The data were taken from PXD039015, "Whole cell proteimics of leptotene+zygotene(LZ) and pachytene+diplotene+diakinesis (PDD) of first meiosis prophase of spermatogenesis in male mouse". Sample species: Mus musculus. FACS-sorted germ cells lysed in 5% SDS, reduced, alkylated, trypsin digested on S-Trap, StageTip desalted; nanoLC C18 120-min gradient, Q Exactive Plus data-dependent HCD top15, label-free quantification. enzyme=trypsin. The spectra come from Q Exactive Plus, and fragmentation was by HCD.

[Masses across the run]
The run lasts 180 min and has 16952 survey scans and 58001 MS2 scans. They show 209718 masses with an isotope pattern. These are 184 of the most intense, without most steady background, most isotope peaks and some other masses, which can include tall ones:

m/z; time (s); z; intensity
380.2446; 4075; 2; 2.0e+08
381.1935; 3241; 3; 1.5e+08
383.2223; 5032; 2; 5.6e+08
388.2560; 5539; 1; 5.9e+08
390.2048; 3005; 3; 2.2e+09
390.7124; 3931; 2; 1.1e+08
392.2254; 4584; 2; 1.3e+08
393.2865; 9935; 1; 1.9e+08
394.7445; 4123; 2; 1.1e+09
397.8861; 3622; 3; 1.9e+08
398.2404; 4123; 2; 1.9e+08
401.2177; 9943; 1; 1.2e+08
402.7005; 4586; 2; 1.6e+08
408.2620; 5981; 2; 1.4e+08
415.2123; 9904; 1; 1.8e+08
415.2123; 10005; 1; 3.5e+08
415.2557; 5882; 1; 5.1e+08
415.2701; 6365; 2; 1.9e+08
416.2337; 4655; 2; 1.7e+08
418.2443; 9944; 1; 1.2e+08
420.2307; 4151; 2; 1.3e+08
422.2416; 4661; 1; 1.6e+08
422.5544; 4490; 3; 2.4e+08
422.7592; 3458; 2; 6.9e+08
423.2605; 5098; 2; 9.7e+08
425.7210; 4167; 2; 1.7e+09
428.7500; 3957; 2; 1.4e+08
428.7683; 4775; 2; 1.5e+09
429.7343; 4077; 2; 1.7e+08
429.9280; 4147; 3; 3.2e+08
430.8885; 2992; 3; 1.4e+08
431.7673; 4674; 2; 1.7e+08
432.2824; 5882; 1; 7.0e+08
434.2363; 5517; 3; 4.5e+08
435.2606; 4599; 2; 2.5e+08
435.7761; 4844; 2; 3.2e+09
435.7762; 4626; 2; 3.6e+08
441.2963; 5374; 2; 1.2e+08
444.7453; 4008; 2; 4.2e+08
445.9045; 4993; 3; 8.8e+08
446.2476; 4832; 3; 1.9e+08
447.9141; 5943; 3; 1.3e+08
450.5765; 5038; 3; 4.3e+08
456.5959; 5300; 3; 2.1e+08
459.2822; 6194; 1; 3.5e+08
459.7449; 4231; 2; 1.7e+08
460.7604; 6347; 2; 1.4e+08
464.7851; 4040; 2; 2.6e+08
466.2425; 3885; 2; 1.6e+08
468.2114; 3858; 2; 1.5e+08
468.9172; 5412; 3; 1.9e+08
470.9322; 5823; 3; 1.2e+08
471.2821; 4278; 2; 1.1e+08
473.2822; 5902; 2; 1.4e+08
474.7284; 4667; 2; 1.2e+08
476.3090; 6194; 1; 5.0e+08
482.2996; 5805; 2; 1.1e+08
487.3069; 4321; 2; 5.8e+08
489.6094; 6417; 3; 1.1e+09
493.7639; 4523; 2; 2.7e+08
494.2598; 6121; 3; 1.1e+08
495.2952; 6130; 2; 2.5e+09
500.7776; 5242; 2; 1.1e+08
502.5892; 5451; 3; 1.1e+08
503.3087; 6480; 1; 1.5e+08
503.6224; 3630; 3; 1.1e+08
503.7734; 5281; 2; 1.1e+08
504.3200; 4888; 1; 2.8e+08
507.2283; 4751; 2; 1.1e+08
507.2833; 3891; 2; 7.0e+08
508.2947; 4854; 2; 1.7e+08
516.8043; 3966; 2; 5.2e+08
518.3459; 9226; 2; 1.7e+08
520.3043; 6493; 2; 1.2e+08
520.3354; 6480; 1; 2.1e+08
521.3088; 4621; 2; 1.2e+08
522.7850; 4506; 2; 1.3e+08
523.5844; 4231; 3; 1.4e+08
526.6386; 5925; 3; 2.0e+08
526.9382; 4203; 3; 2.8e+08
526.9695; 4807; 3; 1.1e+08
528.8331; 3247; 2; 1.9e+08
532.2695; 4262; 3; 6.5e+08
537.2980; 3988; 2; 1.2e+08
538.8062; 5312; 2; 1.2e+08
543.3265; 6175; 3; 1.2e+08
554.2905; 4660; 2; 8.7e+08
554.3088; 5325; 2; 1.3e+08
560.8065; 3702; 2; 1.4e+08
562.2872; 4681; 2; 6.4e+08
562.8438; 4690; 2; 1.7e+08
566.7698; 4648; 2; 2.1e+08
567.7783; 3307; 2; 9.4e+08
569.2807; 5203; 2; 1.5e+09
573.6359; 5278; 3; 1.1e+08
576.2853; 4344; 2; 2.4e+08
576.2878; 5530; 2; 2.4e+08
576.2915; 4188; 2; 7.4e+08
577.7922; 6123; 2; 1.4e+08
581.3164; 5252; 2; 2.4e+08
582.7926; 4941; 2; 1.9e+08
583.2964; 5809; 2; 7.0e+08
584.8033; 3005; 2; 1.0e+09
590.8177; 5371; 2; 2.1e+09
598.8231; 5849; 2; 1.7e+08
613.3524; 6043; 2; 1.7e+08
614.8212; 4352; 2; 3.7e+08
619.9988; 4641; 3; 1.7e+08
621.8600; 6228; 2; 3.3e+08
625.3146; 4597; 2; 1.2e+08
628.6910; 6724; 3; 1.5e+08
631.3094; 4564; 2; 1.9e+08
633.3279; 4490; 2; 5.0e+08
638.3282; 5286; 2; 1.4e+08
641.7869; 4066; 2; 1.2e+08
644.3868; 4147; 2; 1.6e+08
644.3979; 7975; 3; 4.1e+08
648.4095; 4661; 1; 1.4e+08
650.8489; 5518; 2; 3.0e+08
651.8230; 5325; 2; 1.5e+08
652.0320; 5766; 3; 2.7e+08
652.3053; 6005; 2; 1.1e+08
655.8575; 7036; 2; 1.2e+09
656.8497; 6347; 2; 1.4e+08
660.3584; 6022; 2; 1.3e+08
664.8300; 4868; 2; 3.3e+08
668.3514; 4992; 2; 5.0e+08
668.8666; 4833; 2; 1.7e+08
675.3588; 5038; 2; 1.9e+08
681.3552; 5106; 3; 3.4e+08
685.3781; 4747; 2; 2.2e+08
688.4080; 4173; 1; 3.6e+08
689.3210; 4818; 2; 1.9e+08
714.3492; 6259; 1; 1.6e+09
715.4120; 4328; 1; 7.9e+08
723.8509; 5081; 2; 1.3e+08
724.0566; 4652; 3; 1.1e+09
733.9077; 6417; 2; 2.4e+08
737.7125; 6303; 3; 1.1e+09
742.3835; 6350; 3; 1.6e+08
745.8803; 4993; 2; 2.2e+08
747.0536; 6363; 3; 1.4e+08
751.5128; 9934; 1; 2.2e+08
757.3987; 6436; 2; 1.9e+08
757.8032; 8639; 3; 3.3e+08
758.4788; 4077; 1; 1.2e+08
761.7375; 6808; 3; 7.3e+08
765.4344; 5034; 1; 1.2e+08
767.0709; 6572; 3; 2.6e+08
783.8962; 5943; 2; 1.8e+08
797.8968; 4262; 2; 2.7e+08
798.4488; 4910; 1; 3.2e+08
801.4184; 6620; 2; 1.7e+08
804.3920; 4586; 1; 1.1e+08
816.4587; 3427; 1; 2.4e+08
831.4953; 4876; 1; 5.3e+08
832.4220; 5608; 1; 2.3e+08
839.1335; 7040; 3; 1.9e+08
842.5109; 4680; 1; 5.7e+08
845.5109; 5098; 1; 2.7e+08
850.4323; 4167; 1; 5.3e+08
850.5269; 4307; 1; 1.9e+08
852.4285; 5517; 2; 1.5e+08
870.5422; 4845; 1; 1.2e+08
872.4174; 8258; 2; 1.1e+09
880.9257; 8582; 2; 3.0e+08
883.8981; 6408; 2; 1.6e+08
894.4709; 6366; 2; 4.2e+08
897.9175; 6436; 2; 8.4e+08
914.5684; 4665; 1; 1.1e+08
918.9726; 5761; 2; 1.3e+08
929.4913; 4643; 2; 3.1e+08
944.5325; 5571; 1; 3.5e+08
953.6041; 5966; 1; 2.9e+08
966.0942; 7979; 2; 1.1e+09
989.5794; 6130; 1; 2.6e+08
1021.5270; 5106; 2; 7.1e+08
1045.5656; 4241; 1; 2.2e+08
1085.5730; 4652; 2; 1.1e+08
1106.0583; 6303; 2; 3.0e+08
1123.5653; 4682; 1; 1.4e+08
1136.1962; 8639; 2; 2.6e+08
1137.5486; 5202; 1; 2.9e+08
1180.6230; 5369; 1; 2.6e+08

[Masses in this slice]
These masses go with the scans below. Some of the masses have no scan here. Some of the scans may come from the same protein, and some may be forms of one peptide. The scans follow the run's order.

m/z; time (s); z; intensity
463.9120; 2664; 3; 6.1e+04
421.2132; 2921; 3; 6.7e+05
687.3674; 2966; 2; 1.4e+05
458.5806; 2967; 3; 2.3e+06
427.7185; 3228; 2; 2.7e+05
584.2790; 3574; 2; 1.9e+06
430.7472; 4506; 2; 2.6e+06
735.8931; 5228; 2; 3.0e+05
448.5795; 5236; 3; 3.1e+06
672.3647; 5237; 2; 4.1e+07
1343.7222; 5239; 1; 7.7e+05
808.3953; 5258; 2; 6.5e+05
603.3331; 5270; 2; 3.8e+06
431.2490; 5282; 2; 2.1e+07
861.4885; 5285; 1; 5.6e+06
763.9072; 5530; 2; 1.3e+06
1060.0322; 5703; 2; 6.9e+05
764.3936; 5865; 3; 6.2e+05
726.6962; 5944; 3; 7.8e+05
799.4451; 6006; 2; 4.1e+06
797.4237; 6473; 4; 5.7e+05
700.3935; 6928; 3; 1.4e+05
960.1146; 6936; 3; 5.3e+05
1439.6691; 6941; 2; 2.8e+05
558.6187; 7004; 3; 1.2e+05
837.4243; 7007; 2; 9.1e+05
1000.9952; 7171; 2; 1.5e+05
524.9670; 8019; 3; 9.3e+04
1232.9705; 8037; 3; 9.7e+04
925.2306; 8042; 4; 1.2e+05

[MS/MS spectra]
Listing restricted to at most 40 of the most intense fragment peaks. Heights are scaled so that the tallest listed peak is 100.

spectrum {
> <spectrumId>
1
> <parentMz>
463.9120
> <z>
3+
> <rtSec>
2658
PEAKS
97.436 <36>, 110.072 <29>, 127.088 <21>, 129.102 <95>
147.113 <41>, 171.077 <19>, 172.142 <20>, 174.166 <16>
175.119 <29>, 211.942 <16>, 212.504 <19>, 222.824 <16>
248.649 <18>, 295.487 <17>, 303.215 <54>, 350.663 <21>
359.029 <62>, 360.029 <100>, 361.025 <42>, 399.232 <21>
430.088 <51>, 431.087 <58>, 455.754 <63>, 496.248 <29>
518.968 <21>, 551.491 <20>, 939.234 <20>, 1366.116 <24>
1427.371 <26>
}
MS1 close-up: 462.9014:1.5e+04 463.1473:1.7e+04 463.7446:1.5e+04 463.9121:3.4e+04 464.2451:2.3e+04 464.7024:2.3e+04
Explained peaks: 175.119 y1, 303.215 y2, 496.248 y8^2, 399.232 b5, 248.649 b6^2
Possible sequences:
- KAGAAPM[Oxidation]ETVDKR (confidence 0.90)
From: Selenoprotein H (Selenoh, Q3UQA7)

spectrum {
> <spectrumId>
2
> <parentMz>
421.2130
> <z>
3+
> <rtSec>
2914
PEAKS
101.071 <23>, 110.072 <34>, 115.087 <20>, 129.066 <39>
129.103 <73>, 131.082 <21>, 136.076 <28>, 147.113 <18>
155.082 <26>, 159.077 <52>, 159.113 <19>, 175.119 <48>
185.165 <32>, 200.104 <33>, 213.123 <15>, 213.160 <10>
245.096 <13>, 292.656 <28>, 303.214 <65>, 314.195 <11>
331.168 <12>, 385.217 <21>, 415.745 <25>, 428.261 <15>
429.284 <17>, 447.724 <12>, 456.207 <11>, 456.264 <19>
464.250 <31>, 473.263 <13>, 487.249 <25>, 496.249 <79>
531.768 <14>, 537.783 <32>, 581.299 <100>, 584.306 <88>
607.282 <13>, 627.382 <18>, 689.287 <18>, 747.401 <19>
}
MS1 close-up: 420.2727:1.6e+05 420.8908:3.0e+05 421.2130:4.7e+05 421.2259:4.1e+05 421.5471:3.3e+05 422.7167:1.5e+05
Relative to scan 1, the neutral mass is about 128.10 Da lighter. Recurring here: that scan's y1, y2 and y8^2.
Explained peaks: 175.119 y1, 303.214 y2, 747.401 y6, 447.724 y7^2, 496.249 y8^2, 531.768 y9^2, 129.066 b2, 200.104 b3, 464.250 y8-CH4SO^2, 101.071 a2, 689.287 int PM[Oxidation]ETVD
Possible sequences:
- AGAAPM[Oxidation]ETVDKR (confidence 0.99)
From: Selenoprotein H (Selenoh, Q3UQA7)

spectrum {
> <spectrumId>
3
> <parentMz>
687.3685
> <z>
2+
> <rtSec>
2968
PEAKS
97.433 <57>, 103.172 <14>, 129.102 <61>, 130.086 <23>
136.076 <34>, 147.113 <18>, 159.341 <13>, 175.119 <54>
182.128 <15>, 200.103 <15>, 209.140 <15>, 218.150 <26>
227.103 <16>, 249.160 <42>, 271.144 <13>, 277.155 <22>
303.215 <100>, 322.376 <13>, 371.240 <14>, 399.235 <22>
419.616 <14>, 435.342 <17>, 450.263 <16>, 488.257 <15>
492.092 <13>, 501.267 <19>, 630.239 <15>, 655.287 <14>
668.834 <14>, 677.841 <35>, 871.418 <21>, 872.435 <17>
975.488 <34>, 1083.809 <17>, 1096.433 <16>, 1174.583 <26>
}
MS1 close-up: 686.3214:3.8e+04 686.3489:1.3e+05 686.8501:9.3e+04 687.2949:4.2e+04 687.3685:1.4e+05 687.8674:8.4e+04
Relative to scan 1, this peptide measures about 15.99 Da lighter. Recurring here: scan 1's b5, y1 and y2. Shifted by that mass, divided by the ion's charge: that scan's y8^2 to 488.257.
Explained peaks: 175.119 y1, 303.215 y2, 975.488 y8, 488.257 y8^2, 1174.583 y11, 399.235 b5, 182.128 b2-H2O, 371.240 a5, 200.103 int AGA
Possible sequences:
- KAGAAPMETVDKR (confidence 0.90)
From: Selenoprotein H (Selenoh, Q3UQA7)

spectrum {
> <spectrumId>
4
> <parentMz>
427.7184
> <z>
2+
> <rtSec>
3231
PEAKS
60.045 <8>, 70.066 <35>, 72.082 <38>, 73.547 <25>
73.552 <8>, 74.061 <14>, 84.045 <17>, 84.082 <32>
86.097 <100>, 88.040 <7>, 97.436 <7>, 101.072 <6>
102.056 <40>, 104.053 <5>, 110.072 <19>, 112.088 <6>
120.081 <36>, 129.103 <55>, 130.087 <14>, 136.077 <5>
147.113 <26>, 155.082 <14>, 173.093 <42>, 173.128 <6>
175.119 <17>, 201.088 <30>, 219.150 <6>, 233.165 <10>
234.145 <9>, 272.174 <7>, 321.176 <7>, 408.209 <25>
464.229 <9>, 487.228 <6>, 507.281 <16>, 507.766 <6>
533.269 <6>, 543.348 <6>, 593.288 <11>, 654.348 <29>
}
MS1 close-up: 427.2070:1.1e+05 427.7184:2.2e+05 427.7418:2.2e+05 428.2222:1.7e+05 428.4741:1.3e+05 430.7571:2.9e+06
Explained peaks: 147.113 y1, 234.145 y2, 321.176 y3, 408.209 y4, 507.281 y5, 654.348 y6, 201.088 b2, 129.103 y1-H2O, 130.087 y1-NH3, 173.093 a2, 60.045 S immonium, 72.082 V immonium, 84.045 E-H2O immonium, 84.082 K-NH3 immonium, 102.056 E immonium, 120.081 F immonium
Possible sequences:
- AEFVSSSK (confidence 0.99)
From: Leucine zipper transcription factor-like protein 1 (Lztfl1, Q9JHQ5)

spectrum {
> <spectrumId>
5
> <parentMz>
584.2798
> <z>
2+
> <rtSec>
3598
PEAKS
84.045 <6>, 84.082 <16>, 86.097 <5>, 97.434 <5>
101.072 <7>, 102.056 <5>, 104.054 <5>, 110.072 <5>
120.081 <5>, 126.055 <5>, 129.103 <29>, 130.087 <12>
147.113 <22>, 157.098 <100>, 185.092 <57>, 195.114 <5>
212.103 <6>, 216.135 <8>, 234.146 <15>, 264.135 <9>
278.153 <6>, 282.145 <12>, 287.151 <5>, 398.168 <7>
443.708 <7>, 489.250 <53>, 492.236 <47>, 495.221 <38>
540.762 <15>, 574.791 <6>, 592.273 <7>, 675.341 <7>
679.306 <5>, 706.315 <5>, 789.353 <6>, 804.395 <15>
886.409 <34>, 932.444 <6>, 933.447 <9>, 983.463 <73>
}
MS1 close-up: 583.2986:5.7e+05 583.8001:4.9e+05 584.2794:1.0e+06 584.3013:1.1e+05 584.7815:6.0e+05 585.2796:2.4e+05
Explained peaks: 147.113 y1, 278.153 y2, 489.250 y4, 789.353 y7, 886.409 y8, 443.708 y8^2, 983.463 y9, 492.236 y9^2, 540.762 y10^2, 185.092 b2, 282.145 b3, 679.306 b7, 129.103 y1-H2O, 130.087 y1-NH3, 264.135 b3-H2O, 157.098 a2, 195.114 int PP, 212.103 int PN, 398.168 int PNAD, 495.221 int PPNAD, 592.273 int PPPNAD, 84.082 K-NH3 immonium, 104.054 M immonium
Possible sequences:
- SPPPNADPNMK (confidence 0.99)
From: Far upstream element-binding protein 1 (Fubp1, Q91WJ8)

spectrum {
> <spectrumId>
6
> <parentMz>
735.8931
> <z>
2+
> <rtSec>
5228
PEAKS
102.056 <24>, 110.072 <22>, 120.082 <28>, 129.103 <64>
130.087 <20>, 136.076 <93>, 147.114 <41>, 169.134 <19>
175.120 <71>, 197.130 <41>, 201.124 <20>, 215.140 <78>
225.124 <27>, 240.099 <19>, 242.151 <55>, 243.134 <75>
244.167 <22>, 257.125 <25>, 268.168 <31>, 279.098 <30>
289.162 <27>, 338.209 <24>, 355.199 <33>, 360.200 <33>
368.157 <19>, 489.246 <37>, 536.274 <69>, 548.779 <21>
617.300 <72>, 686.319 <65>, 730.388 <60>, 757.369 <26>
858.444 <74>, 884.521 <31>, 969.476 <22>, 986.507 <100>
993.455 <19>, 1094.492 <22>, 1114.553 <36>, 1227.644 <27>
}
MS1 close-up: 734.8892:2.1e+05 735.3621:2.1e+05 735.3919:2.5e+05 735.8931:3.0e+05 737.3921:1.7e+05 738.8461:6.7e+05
Explained peaks: 175.120 y1, 289.162 y2, 360.200 y3, 489.246 y4, 617.300 y5, 730.388 y6, 858.444 y7, 986.507 y8, 1114.553 y9, 1227.644 y10, 243.134 b2, 969.476 y8-NH3, 548.779 y9-H2O^2, 225.124 b2-H2O, 338.209 b3-H2O, 102.056 a1, 215.140 a2, 242.151 int LQ, 257.125 int QQ
Possible sequences:
- ELLQQQLQEANR via the M+1 peak (confidence 0.99)
From: GA-binding protein subunit beta-2 (Gabpb2, P81069)

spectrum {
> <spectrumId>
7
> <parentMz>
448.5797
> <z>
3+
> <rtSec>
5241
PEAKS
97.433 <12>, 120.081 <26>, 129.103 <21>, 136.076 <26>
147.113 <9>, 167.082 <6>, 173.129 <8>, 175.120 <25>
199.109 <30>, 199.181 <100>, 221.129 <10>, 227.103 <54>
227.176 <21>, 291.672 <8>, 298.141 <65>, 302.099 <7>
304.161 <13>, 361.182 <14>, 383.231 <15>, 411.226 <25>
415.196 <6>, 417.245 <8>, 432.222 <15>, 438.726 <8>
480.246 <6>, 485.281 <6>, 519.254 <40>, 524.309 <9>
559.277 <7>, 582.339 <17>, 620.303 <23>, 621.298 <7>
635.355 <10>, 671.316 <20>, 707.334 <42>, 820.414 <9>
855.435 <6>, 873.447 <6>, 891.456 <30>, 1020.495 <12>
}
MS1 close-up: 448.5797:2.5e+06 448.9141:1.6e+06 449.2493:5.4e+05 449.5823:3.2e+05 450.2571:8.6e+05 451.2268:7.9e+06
Explained peaks: 175.120 y1, 304.161 y2, 432.222 y3, 519.254 y4, 620.303 y5, 707.334 y6, 820.414 y7, 891.456 y8, 1020.495 y9, 559.277 y10^2, 227.176 b2, 524.309 b5, 415.196 y3-NH3, 873.447 y8-H2O, 199.181 a2, 199.109 int PE-CO, 227.103 int PE, 298.141 int PEA, 411.226 int IPEA
Possible sequences:
- LIPEALSTSQER (confidence 0.99)
From: Histone H1t (H1-6, Q07133)

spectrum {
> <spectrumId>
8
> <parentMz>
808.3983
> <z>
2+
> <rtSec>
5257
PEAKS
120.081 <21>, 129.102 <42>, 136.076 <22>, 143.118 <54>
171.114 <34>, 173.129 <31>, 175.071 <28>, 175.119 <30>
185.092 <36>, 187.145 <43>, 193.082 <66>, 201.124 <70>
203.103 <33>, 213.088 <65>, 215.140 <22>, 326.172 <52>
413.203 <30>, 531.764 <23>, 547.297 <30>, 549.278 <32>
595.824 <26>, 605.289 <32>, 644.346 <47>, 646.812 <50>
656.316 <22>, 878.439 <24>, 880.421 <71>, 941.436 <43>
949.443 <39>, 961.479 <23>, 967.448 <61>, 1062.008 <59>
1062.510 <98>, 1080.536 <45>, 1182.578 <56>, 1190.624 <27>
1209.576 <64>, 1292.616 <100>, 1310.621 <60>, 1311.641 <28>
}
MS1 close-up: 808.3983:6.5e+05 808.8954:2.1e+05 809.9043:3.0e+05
Explained peaks: 193.082 y2, 203.103 b2, 880.421 b8, 967.448 b9, 1080.536 b10, 1209.576 b11, 605.289 b11^2, 1310.621 b12, 175.071 y2-H2O, 185.092 b2-H2O, 949.443 b9-H2O, 1062.510 b10-H2O, 531.764 b10-H2O^2, 1292.616 b12-H2O, 646.812 b12-H2O^2, 173.129 int SI-CO, 187.145 int TI-CO, 201.124 int SI, 215.140 int TI, 549.278 int PHTNV
Possible sequences:
- TTEPHTNVSIETISS (confidence 0.99)
From: GA-binding protein subunit beta-2 (Gabpb2, P81069)

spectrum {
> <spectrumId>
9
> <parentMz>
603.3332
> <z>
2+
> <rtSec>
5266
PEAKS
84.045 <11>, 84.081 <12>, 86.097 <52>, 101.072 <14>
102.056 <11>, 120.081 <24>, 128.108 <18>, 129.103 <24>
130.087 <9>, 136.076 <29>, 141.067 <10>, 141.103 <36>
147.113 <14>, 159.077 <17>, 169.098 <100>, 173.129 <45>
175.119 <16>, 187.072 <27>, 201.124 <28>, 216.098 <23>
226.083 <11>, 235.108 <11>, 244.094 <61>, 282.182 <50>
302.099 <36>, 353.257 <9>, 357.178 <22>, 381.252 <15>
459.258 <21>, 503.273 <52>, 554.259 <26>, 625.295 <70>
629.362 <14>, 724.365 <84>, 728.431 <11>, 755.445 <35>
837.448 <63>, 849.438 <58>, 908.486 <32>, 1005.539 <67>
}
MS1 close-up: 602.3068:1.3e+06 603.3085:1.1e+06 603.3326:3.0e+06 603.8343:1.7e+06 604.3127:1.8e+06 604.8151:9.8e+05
Explained peaks: 175.119 y1, 554.259 y4, 625.295 y5, 724.365 y6, 837.448 y7, 908.486 y8, 1005.539 y9, 503.273 y9^2, 201.124 b2, 173.129 a2, 141.103 int PA-CO, 169.098 int PA, 235.108 int AY, 282.182 int PAI, 381.252 int PAIV, 84.045 E-H2O immonium, 86.097 L/I immonium, 102.056 E immonium, 136.076 Y immonium
Possible sequences:
- VTPAIVAYSER (confidence 0.99)
From: Heat shock 70 kDa protein 14 (Hspa14, Q99M31)

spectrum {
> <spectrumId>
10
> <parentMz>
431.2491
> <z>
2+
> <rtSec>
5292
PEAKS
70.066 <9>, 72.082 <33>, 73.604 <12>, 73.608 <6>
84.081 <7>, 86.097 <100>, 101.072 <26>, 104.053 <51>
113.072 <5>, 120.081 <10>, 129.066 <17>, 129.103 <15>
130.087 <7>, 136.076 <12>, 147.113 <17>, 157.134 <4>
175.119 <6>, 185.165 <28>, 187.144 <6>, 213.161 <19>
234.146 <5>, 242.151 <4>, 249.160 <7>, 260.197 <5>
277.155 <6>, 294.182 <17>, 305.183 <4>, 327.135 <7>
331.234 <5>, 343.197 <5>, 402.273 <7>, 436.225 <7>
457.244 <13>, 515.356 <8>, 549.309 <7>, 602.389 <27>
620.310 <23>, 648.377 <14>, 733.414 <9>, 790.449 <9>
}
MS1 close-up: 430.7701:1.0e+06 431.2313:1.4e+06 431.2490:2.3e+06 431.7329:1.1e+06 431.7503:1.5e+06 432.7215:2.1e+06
Explained peaks: 147.113 y1, 260.197 y2, 331.234 y3, 402.273 y4, 515.356 y5, 602.389 y6, 790.449 y8, 129.066 b2, 129.103 y1-H2O, 130.087 y1-NH3, 101.072 a2, 343.197 int SLAA, 84.081 K-NH3 immonium, 86.097 L/I immonium, 104.053 M immonium
Possible sequences:
- AGMSLAALK (confidence 0.99)
From: Histone H1t (H1-6, Q07133)

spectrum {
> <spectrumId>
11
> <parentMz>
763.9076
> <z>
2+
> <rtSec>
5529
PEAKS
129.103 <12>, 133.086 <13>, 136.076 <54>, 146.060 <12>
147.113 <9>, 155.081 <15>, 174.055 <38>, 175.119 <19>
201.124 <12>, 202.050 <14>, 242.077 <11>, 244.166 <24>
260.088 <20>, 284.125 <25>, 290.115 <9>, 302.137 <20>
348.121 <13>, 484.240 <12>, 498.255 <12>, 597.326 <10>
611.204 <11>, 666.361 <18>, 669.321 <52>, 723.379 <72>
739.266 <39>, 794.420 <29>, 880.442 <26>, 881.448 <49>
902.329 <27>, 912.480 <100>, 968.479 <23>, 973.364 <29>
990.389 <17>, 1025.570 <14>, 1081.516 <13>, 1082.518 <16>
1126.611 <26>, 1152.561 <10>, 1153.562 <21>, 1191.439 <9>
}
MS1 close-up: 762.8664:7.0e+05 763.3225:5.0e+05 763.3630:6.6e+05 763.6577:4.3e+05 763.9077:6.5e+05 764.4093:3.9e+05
Explained peaks: 147.113 y1, 244.166 y2, 912.480 y8, 1025.570 y9, 1126.611 y10, 302.137 b3, 129.103 y1-H2O, 155.081 b2-H2O, 284.125 b3-H2O, 484.240 b5-H2O, 597.326 b6-H2O, 669.321 int PQSIQD
Possible sequences:
- ATEVTLPQSIQDPK (confidence 0.90)
From: Oligomycin sensitivity conferral protein (Atp5po, F7D3P8)
Apparently also in the isolation window: DGSLASNPYSGDLTK (2+), giving 260.088 b3, 880.442 y8, 1081.516 y10, 1152.561 y11

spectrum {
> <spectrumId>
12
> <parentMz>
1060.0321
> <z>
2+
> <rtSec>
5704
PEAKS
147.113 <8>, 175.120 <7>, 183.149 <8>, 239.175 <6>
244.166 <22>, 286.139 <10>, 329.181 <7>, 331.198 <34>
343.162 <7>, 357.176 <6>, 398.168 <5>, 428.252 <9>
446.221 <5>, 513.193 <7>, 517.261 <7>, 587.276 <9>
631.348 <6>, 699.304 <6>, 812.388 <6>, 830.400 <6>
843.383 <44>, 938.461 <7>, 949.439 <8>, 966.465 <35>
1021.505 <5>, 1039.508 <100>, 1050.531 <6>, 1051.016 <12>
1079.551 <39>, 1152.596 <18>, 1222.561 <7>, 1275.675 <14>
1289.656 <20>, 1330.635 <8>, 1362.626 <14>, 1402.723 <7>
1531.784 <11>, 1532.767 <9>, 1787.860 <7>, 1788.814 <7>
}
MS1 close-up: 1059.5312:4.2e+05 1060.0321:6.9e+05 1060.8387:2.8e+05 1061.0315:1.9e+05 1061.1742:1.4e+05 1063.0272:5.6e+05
Explained peaks: -
Possible sequences: unidentified

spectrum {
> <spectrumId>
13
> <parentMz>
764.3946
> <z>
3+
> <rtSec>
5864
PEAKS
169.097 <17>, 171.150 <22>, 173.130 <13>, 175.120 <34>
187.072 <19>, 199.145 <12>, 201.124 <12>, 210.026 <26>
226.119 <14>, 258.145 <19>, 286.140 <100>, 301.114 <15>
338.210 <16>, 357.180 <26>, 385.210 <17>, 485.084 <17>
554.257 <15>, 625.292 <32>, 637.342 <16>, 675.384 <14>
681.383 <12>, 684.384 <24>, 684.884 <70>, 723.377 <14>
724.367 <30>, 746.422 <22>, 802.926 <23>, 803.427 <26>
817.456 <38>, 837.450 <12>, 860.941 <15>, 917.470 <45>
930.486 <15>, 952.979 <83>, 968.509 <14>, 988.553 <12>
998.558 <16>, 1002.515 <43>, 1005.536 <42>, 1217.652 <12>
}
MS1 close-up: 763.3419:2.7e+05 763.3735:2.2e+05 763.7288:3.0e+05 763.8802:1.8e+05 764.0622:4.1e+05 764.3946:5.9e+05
Explained peaks: 175.120 y1, 554.257 y4, 625.292 y5, 724.367 y6, 837.450 y7, 1005.536 y9, 681.383 y12^2, 802.926 y15^2, 917.470 y17^2, 952.979 y18^2, 1002.515 y19^2, 187.072 b2, 286.140 b3, 385.210 b4, 258.145 a3, 169.097 int PA, 171.150 int VV-CO, 173.130 int VT-CO, 199.145 int VV, 201.124 int VT, 301.114 int AND, 803.427 y15^2 iso1
Possible sequences:
- ADVVANDAGDRVTPAIVAYSER via the M+2 peak (confidence 0.99)
From: Heat shock 70 kDa protein 14 (Hspa14, Q99M31)

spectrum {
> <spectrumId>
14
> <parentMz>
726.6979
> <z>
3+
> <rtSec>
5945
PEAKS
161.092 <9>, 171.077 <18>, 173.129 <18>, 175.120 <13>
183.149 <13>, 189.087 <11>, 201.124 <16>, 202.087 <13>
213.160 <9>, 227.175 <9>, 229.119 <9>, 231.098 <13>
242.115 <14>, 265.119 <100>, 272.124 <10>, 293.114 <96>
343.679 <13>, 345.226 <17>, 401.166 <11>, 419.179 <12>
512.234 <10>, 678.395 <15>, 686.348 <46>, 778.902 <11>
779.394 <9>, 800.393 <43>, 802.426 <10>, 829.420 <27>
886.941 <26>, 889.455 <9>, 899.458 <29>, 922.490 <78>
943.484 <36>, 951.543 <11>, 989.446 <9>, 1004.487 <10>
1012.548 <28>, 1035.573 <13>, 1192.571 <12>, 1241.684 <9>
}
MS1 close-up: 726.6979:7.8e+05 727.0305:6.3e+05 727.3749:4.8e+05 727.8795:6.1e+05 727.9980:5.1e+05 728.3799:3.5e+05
Explained peaks: 175.120 y1, 345.226 y3, 686.348 y6, 343.679 y6^2, 800.393 y7, 899.458 y8, 1012.548 y9, 1241.684 y11, 778.902 y14^2, 829.420 y15^2, 886.941 y16^2, 943.484 y17^2, 293.114 b2, 265.119 a2, 201.124 int ID-CO, 213.160 int LV, 229.119 int ID, 231.098 int ET, 512.234 int PEDVA
Possible sequences:
- YEIDTGEETKLVNPEDVAR (confidence 0.90)
From: Heat shock 70 kDa protein 14 (Hspa14, Q99M31)

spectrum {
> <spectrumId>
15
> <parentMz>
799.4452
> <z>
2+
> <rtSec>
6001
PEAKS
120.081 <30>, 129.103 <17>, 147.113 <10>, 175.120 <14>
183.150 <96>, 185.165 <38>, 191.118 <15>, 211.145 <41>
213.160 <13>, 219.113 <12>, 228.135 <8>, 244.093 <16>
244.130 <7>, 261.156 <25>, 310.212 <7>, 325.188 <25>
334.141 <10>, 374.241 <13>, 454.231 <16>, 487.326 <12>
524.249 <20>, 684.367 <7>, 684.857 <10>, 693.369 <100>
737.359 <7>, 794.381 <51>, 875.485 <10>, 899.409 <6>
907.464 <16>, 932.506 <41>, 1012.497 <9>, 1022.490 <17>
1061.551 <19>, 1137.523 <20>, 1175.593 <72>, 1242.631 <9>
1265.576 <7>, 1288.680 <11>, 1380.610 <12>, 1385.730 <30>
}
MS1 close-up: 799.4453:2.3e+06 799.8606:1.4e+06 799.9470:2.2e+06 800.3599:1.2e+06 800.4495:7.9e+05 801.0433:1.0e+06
Explained peaks: 147.113 y1, 261.156 y2, 374.241 y3, 487.326 y4, 875.485 y8, 932.506 y9, 1061.551 y10, 1175.593 y11, 1288.680 y12, 1385.730 y13, 693.369 y13^2, 213.160 b2, 310.212 b3, 129.103 y1-H2O, 244.130 y2-NH3, 684.367 y13-H2O^2, 684.857 y13-NH3^2, 185.165 a2, 183.150 int PI-CO, 211.145 int PI, 228.135 int IN, 244.093 int NE, 325.188 int PIN, 454.231 int PINE
Possible sequences:
- LVPINEGGTTELLNK (confidence 0.99)
From: Leucine zipper transcription factor-like protein 1 (Lztfl1, Q9JHQ5)
Apparently also in the isolation window: FADQDDIGNVSFDR (2+), giving 175.120 y1, 219.113 b2, 334.141 b3, 524.249 y4, 737.359 y6, 794.381 y7, 907.464 y8, 1022.490 y9, 1137.523 y10, 1265.576 y11, 1380.610 y12

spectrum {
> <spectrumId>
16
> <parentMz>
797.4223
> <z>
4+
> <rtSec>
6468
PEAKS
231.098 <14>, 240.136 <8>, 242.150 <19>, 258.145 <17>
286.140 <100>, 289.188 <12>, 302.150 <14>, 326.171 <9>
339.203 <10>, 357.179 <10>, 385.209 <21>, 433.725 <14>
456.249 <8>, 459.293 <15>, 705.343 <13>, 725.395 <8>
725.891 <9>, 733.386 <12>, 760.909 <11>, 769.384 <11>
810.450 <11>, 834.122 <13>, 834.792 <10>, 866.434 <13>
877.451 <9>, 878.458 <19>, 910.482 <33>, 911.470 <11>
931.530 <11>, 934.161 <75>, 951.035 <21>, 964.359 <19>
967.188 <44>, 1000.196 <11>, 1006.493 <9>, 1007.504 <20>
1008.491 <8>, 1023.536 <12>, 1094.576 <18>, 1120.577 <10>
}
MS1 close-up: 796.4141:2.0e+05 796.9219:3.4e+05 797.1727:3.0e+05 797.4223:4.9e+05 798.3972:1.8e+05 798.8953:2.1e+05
Explained peaks: 289.188 y3, 459.293 y5, 725.395 y13^2, 760.909 y14^2, 810.450 y15^2, 951.035 y18^2, 834.122 y24^3, 910.482 y26^3, 934.161 y27^3, 967.188 y28^3, 1000.196 y29^3, 286.140 b3, 385.209 b4, 456.249 b5, 258.145 a3, 242.150 int GLA, 357.179 int EQV, 725.891 y13^2 iso1
Possible sequences:
- ADVVANDAGDRVTPAIVAYSEREQVVGLAAK via the M+2 peak (confidence 0.65)
- ADVVAN[Deamidated]DAGDRVTPAIVAYSEREQVVGLAAK via the M+1 peak (confidence 0.25)
The extra dalton could be deamidation or an isotope peak.
From: Heat shock 70 kDa protein 14 (Hspa14, Q99M31)

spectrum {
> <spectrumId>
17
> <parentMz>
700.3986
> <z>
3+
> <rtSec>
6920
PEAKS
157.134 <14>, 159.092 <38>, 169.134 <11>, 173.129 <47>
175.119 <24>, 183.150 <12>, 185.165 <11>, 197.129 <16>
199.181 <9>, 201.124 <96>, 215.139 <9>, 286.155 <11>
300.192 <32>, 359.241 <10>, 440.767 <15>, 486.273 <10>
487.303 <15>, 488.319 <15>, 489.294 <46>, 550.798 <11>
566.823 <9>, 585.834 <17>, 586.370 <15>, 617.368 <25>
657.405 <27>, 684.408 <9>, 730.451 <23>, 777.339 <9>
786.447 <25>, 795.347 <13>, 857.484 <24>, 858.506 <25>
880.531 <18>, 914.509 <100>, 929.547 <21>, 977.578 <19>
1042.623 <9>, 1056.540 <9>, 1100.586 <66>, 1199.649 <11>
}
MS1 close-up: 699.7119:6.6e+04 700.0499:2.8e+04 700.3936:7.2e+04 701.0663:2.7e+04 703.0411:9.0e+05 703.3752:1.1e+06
Explained peaks: -
Possible sequences: not identified

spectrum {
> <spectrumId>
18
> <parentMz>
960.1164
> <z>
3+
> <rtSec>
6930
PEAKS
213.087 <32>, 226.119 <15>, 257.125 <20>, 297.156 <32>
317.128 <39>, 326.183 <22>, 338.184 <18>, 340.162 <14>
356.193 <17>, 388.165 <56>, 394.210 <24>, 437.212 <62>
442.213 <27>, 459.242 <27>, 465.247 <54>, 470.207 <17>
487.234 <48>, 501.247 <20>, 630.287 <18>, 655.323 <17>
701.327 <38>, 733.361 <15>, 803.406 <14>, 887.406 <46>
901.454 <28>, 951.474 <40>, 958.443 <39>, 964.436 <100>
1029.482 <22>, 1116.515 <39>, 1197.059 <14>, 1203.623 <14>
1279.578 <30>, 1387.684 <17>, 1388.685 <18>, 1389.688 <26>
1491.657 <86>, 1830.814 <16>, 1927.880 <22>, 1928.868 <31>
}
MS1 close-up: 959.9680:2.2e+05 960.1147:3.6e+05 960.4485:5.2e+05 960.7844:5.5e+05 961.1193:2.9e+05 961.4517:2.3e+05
Explained peaks: 338.184 y2, 501.247 y3, 630.287 y4, 701.327 y5, 887.406 y6, 958.443 y7, 1029.482 y8, 1116.515 y9, 1279.578 y10, 1491.657 y12, 1830.814 y16, 1927.880 y17, 964.436 y17^2, 317.128 b3, 388.165 b4, 487.234 b5, 655.323 b7, 951.474 b11, 1387.684 b16, 470.207 b5-NH3, 459.242 a5, 213.087 int PD, 226.119 int QP, 257.125 int GQA, 297.156 int APAG, 340.162 int PGGQ, 356.193 int GQAV, 394.210 int PAPAG, 437.212 int PPGGQ, 465.247 int PAPAGA, 1388.685 b16 iso1, 1389.688 b16 iso2, 1928.868 y17 iso1
Possible sequences:
- MGQAVPAPAGAPPGGQPDYSAAWAEYYR (confidence 0.99)
From: Far upstream element-binding protein 1 (Fubp1, Q91WJ8)

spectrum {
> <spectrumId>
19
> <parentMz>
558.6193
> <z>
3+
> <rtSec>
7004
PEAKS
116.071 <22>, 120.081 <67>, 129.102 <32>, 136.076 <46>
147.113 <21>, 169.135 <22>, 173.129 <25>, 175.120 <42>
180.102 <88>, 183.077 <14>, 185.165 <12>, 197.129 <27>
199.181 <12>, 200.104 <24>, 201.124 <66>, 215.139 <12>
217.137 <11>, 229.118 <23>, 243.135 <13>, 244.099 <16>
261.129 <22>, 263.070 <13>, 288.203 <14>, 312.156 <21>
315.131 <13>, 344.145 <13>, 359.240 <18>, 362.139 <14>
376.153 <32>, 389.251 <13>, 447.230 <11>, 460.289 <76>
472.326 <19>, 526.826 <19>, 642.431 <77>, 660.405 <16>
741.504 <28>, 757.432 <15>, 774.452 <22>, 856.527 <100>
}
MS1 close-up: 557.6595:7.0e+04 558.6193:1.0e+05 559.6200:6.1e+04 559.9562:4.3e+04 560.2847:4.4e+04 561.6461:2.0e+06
Explained peaks: 175.120 y1, 288.203 y2, 389.251 y3, 460.289 y4, 660.405 y6, 774.452 y7, 200.104 b2, 315.131 b3, 183.077 b2-NH3, 344.145 int DLD
Possible sequences:
- AQDLDDLENTVATLR (confidence 0.99)
From: Leucine zipper transcription factor-like protein 1 (Lztfl1, Q9JHQ5)

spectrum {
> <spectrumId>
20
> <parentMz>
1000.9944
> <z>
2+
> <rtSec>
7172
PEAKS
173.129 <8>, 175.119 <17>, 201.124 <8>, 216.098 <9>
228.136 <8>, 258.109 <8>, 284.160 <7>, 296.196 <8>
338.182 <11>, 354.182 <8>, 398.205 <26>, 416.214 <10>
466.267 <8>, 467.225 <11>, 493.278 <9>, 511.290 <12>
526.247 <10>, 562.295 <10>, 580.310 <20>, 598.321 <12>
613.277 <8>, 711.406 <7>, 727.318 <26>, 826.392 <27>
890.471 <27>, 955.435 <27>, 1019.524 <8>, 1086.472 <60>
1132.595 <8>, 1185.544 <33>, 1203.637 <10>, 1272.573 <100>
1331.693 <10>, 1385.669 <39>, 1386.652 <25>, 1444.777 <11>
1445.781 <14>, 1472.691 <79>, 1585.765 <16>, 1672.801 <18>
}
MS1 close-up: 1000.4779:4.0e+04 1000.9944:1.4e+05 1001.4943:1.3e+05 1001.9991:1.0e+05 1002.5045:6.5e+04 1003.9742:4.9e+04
Explained peaks: 175.119 y1, 338.182 y2, 526.247 y4, 613.277 y5, 727.318 y6, 826.392 y7, 955.435 y8, 1086.472 y9, 1185.544 y10, 1272.573 y11, 1385.669 y12, 1472.691 y13, 1585.765 y14, 1672.801 y15, 228.136 b3, 416.214 b5, 398.205 b5-H2O, 511.290 b6-H2O, 598.321 b7-H2O, 711.406 b8-H2O, 173.129 int SL-CO, 201.124 int SL, 216.098 int GGT
Possible sequences:
- LGGTSLSLSVMEVNSGMYR (confidence 0.99)
From: Heat shock 70 kDa protein 14 (Hspa14, Q99M31)

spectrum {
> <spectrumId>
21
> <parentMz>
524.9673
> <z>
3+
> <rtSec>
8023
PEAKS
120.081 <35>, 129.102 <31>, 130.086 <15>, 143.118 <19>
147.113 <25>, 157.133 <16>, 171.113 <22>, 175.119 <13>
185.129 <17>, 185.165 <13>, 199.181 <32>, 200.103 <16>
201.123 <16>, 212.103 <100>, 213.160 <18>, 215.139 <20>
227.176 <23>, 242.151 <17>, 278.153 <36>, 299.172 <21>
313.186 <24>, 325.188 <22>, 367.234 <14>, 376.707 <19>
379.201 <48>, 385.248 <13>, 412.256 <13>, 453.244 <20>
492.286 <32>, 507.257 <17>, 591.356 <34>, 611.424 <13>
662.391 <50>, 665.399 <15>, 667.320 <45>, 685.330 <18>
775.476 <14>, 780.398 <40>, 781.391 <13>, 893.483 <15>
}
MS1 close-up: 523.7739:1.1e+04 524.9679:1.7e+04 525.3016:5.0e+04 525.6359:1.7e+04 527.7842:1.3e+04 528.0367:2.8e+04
Explained peaks: 147.113 y1, 278.153 y2, 379.201 y3, 492.286 y4, 591.356 y5, 662.391 y6, 775.476 y7, 665.399 y12^2, 685.330 b6, 129.102 y1-H2O, 130.086 y1-NH3, 667.320 b6-H2O, 780.398 b7-H2O, 781.391 b7-NH3, 893.483 b8-H2O, 143.118 int GL-CO, 157.133 int LA-CO, 171.113 int GL, 185.129 int LA, 185.165 int VL-CO, 199.181 int IL-CO, 213.160 int VL, 215.139 int LT, 227.176 int IL, 385.248 int AVLT
Possible sequences:
- ENGLRDILAVLTMK (confidence 0.99)
From: Heat shock 70 kDa protein 14 (Hspa14, Q99M31)

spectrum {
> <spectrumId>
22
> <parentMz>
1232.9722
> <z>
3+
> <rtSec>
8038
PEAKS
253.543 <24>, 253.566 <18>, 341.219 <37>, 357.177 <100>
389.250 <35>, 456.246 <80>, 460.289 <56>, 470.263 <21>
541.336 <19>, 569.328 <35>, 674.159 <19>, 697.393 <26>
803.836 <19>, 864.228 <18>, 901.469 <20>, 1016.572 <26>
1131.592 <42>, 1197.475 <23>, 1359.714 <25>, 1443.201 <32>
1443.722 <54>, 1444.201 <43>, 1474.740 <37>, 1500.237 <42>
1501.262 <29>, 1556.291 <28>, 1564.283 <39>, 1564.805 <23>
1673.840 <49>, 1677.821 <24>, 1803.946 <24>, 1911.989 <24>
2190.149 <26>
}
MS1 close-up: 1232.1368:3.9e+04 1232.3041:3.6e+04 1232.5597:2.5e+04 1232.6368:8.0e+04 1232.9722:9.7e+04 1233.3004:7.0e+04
Explained peaks: 389.250 y3, 460.289 y4, 1016.572 y9, 1131.592 y10, 1359.714 y12, 1474.740 y13, 1673.840 y15, 901.469 y16^2, 1443.201 y25^2, 1677.821 y29^2, 341.219 b3, 456.246 b4, 569.328 b5, 697.393 b6, 541.336 a5, 357.177 int LQD, 470.263 int LQDL
Possible sequences:
- VLQDLQLDQENQQDLLKAQDLDDLENTVATLR via the M+2 peak (confidence 0.40)
- VLQDLQLDQEN[Deamidated]QQDLLKAQDLDDLENTVATLR via the M+1 peak (confidence 0.30)
- VLQDLQLDQENQ[Deamidated]QDLLKAQDLDDLENTVATLR via the M+1 peak (confidence 0.05)
- VLQDLQLDQ[Deamidated]ENQQDLLKAQDLDDLENTVATLR via the M+1 peak (confidence 0.05)
The extra dalton could be deamidation or an isotope peak.
From: Leucine zipper transcription factor-like protein 1 (Lztfl1, Q9JHQ5), if the peptide is right

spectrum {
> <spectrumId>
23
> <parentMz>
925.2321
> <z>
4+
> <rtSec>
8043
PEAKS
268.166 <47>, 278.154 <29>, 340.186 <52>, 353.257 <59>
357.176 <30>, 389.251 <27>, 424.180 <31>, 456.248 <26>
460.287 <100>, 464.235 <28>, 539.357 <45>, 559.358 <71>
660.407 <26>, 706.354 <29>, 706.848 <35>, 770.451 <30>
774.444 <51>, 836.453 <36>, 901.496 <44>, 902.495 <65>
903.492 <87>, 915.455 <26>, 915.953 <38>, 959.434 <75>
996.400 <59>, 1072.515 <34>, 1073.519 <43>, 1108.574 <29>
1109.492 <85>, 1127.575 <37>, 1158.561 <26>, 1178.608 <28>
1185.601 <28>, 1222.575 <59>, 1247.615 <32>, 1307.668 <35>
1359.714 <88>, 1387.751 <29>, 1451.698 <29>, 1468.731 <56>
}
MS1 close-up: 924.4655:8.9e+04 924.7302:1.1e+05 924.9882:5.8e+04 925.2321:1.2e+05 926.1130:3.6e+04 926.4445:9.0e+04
Explained peaks: 389.251 y3, 460.287 y4, 559.358 y5, 660.407 y6, 774.444 y7, 903.492 y8, 1359.714 y12, 456.248 b4, 1127.575 y20-NH3^2, 357.176 int LQD
Possible sequences:
- VLQDLQLDQENQQDLLKAQDLDDLENTVATLR via the M+3 peak (confidence 0.80)
From: Leucine zipper transcription factor-like protein 1 (Lztfl1, Q9JHQ5), if the peptide is right

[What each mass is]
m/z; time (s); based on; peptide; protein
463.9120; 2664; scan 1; KAGAAPM[Oxidation]ETVDKR; Selenoh
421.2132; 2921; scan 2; AGAAPM[Oxidation]ETVDKR; Selenoh
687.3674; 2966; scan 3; KAGAAPMETVDKR; Selenoh
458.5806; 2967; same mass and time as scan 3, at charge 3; KAGAAPMETVDKR; Selenoh
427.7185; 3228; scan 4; AEFVSSSK; Lztfl1
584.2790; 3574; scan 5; SPPPNADPNMK; Fubp1
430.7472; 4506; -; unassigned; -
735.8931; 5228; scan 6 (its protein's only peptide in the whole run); ELLQQQLQEANR via the M+1 peak; Gabpb2 (rests on one peptide)
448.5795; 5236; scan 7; LIPEALSTSQER; H1-6
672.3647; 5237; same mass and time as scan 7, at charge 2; LIPEALSTSQER; H1-6
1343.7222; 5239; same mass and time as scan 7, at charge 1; LIPEALSTSQER; H1-6
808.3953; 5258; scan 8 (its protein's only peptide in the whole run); TTEPHTNVSIETISS; Gabpb2 (rests on one peptide)
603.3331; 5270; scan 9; VTPAIVAYSER; Hspa14
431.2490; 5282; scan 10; AGMSLAALK; H1-6
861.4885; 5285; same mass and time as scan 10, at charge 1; AGMSLAALK; H1-6
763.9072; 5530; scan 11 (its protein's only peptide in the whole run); ATEVTLPQSIQDPK; Atp5po (rests on one peptide)
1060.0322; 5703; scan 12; unassigned; -
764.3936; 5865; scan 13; ADVVANDAGDRVTPAIVAYSER via the M+2 peak; Hspa14
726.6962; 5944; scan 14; YEIDTGEETKLVNPEDVAR; Hspa14
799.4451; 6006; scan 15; LVPINEGGTTELLNK; Lztfl1
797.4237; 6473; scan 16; ADVVANDAGDRVTPAIVAYSEREQVVGLAAK via the M+2 peak (uncertain); Hspa14
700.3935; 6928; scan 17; unassigned; -
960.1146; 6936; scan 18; MGQAVPAPAGAPPGGQPDYSAAWAEYYR; Fubp1
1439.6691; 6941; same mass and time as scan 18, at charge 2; MGQAVPAPAGAPPGGQPDYSAAWAEYYR; Fubp1
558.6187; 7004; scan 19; AQDLDDLENTVATLR; Lztfl1
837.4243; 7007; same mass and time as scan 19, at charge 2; AQDLDDLENTVATLR; Lztfl1
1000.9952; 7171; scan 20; LGGTSLSLSVMEVNSGMYR; Hspa14
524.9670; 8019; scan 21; ENGLRDILAVLTMK; Hspa14
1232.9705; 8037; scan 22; VLQDLQLDQENQQDLLKAQDLDDLENTVATLR via the M+2 peak (only a guess); Lztfl1, if the peptide is right
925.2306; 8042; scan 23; VLQDLQLDQENQQDLLKAQDLDDLENTVATLR via the M+3 peak (uncertain); Lztfl1, if the peptide is right

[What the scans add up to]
- Scans 1, 2 and 3: 2 peptides of Selenoprotein H (Selenoh, Q3UQA7). These scans cover residues 9-21 of its 116 residues.
- Scans 4, 15 and 19: 3 peptides of Leucine zipper transcription factor-like protein 1 (Lztfl1, Q9JHQ5). These scans cover residues 120-127, 138-152 and 205-219 of its 299 residues. Scans 22 and 23 may belong here too.
- Scans 5 and 18: 2 peptides of Far upstream element-binding protein 1 (Fubp1, Q91WJ8). These scans cover residues 411-421 and 589-616 of its 651 residues.
- Scans 6 and 8: 2 peptides of GA-binding protein subunit beta-2 (Gabpb2, P81069). These scans cover residues 319-330 and 400-414 of its 414 residues.
- Scans 7 and 10: 2 peptides of Histone H1t (H1-6, Q07133). These scans cover residues 45-65 of its 208 residues.
- Scans 9, 13, 14, 16, 20 and 21: 6 peptides of Heat shock 70 kDa protein 14 (Hspa14, Q99M31). These scans cover residues 23-53, 100-118, 198-216 and 470-483 of its 509 residues.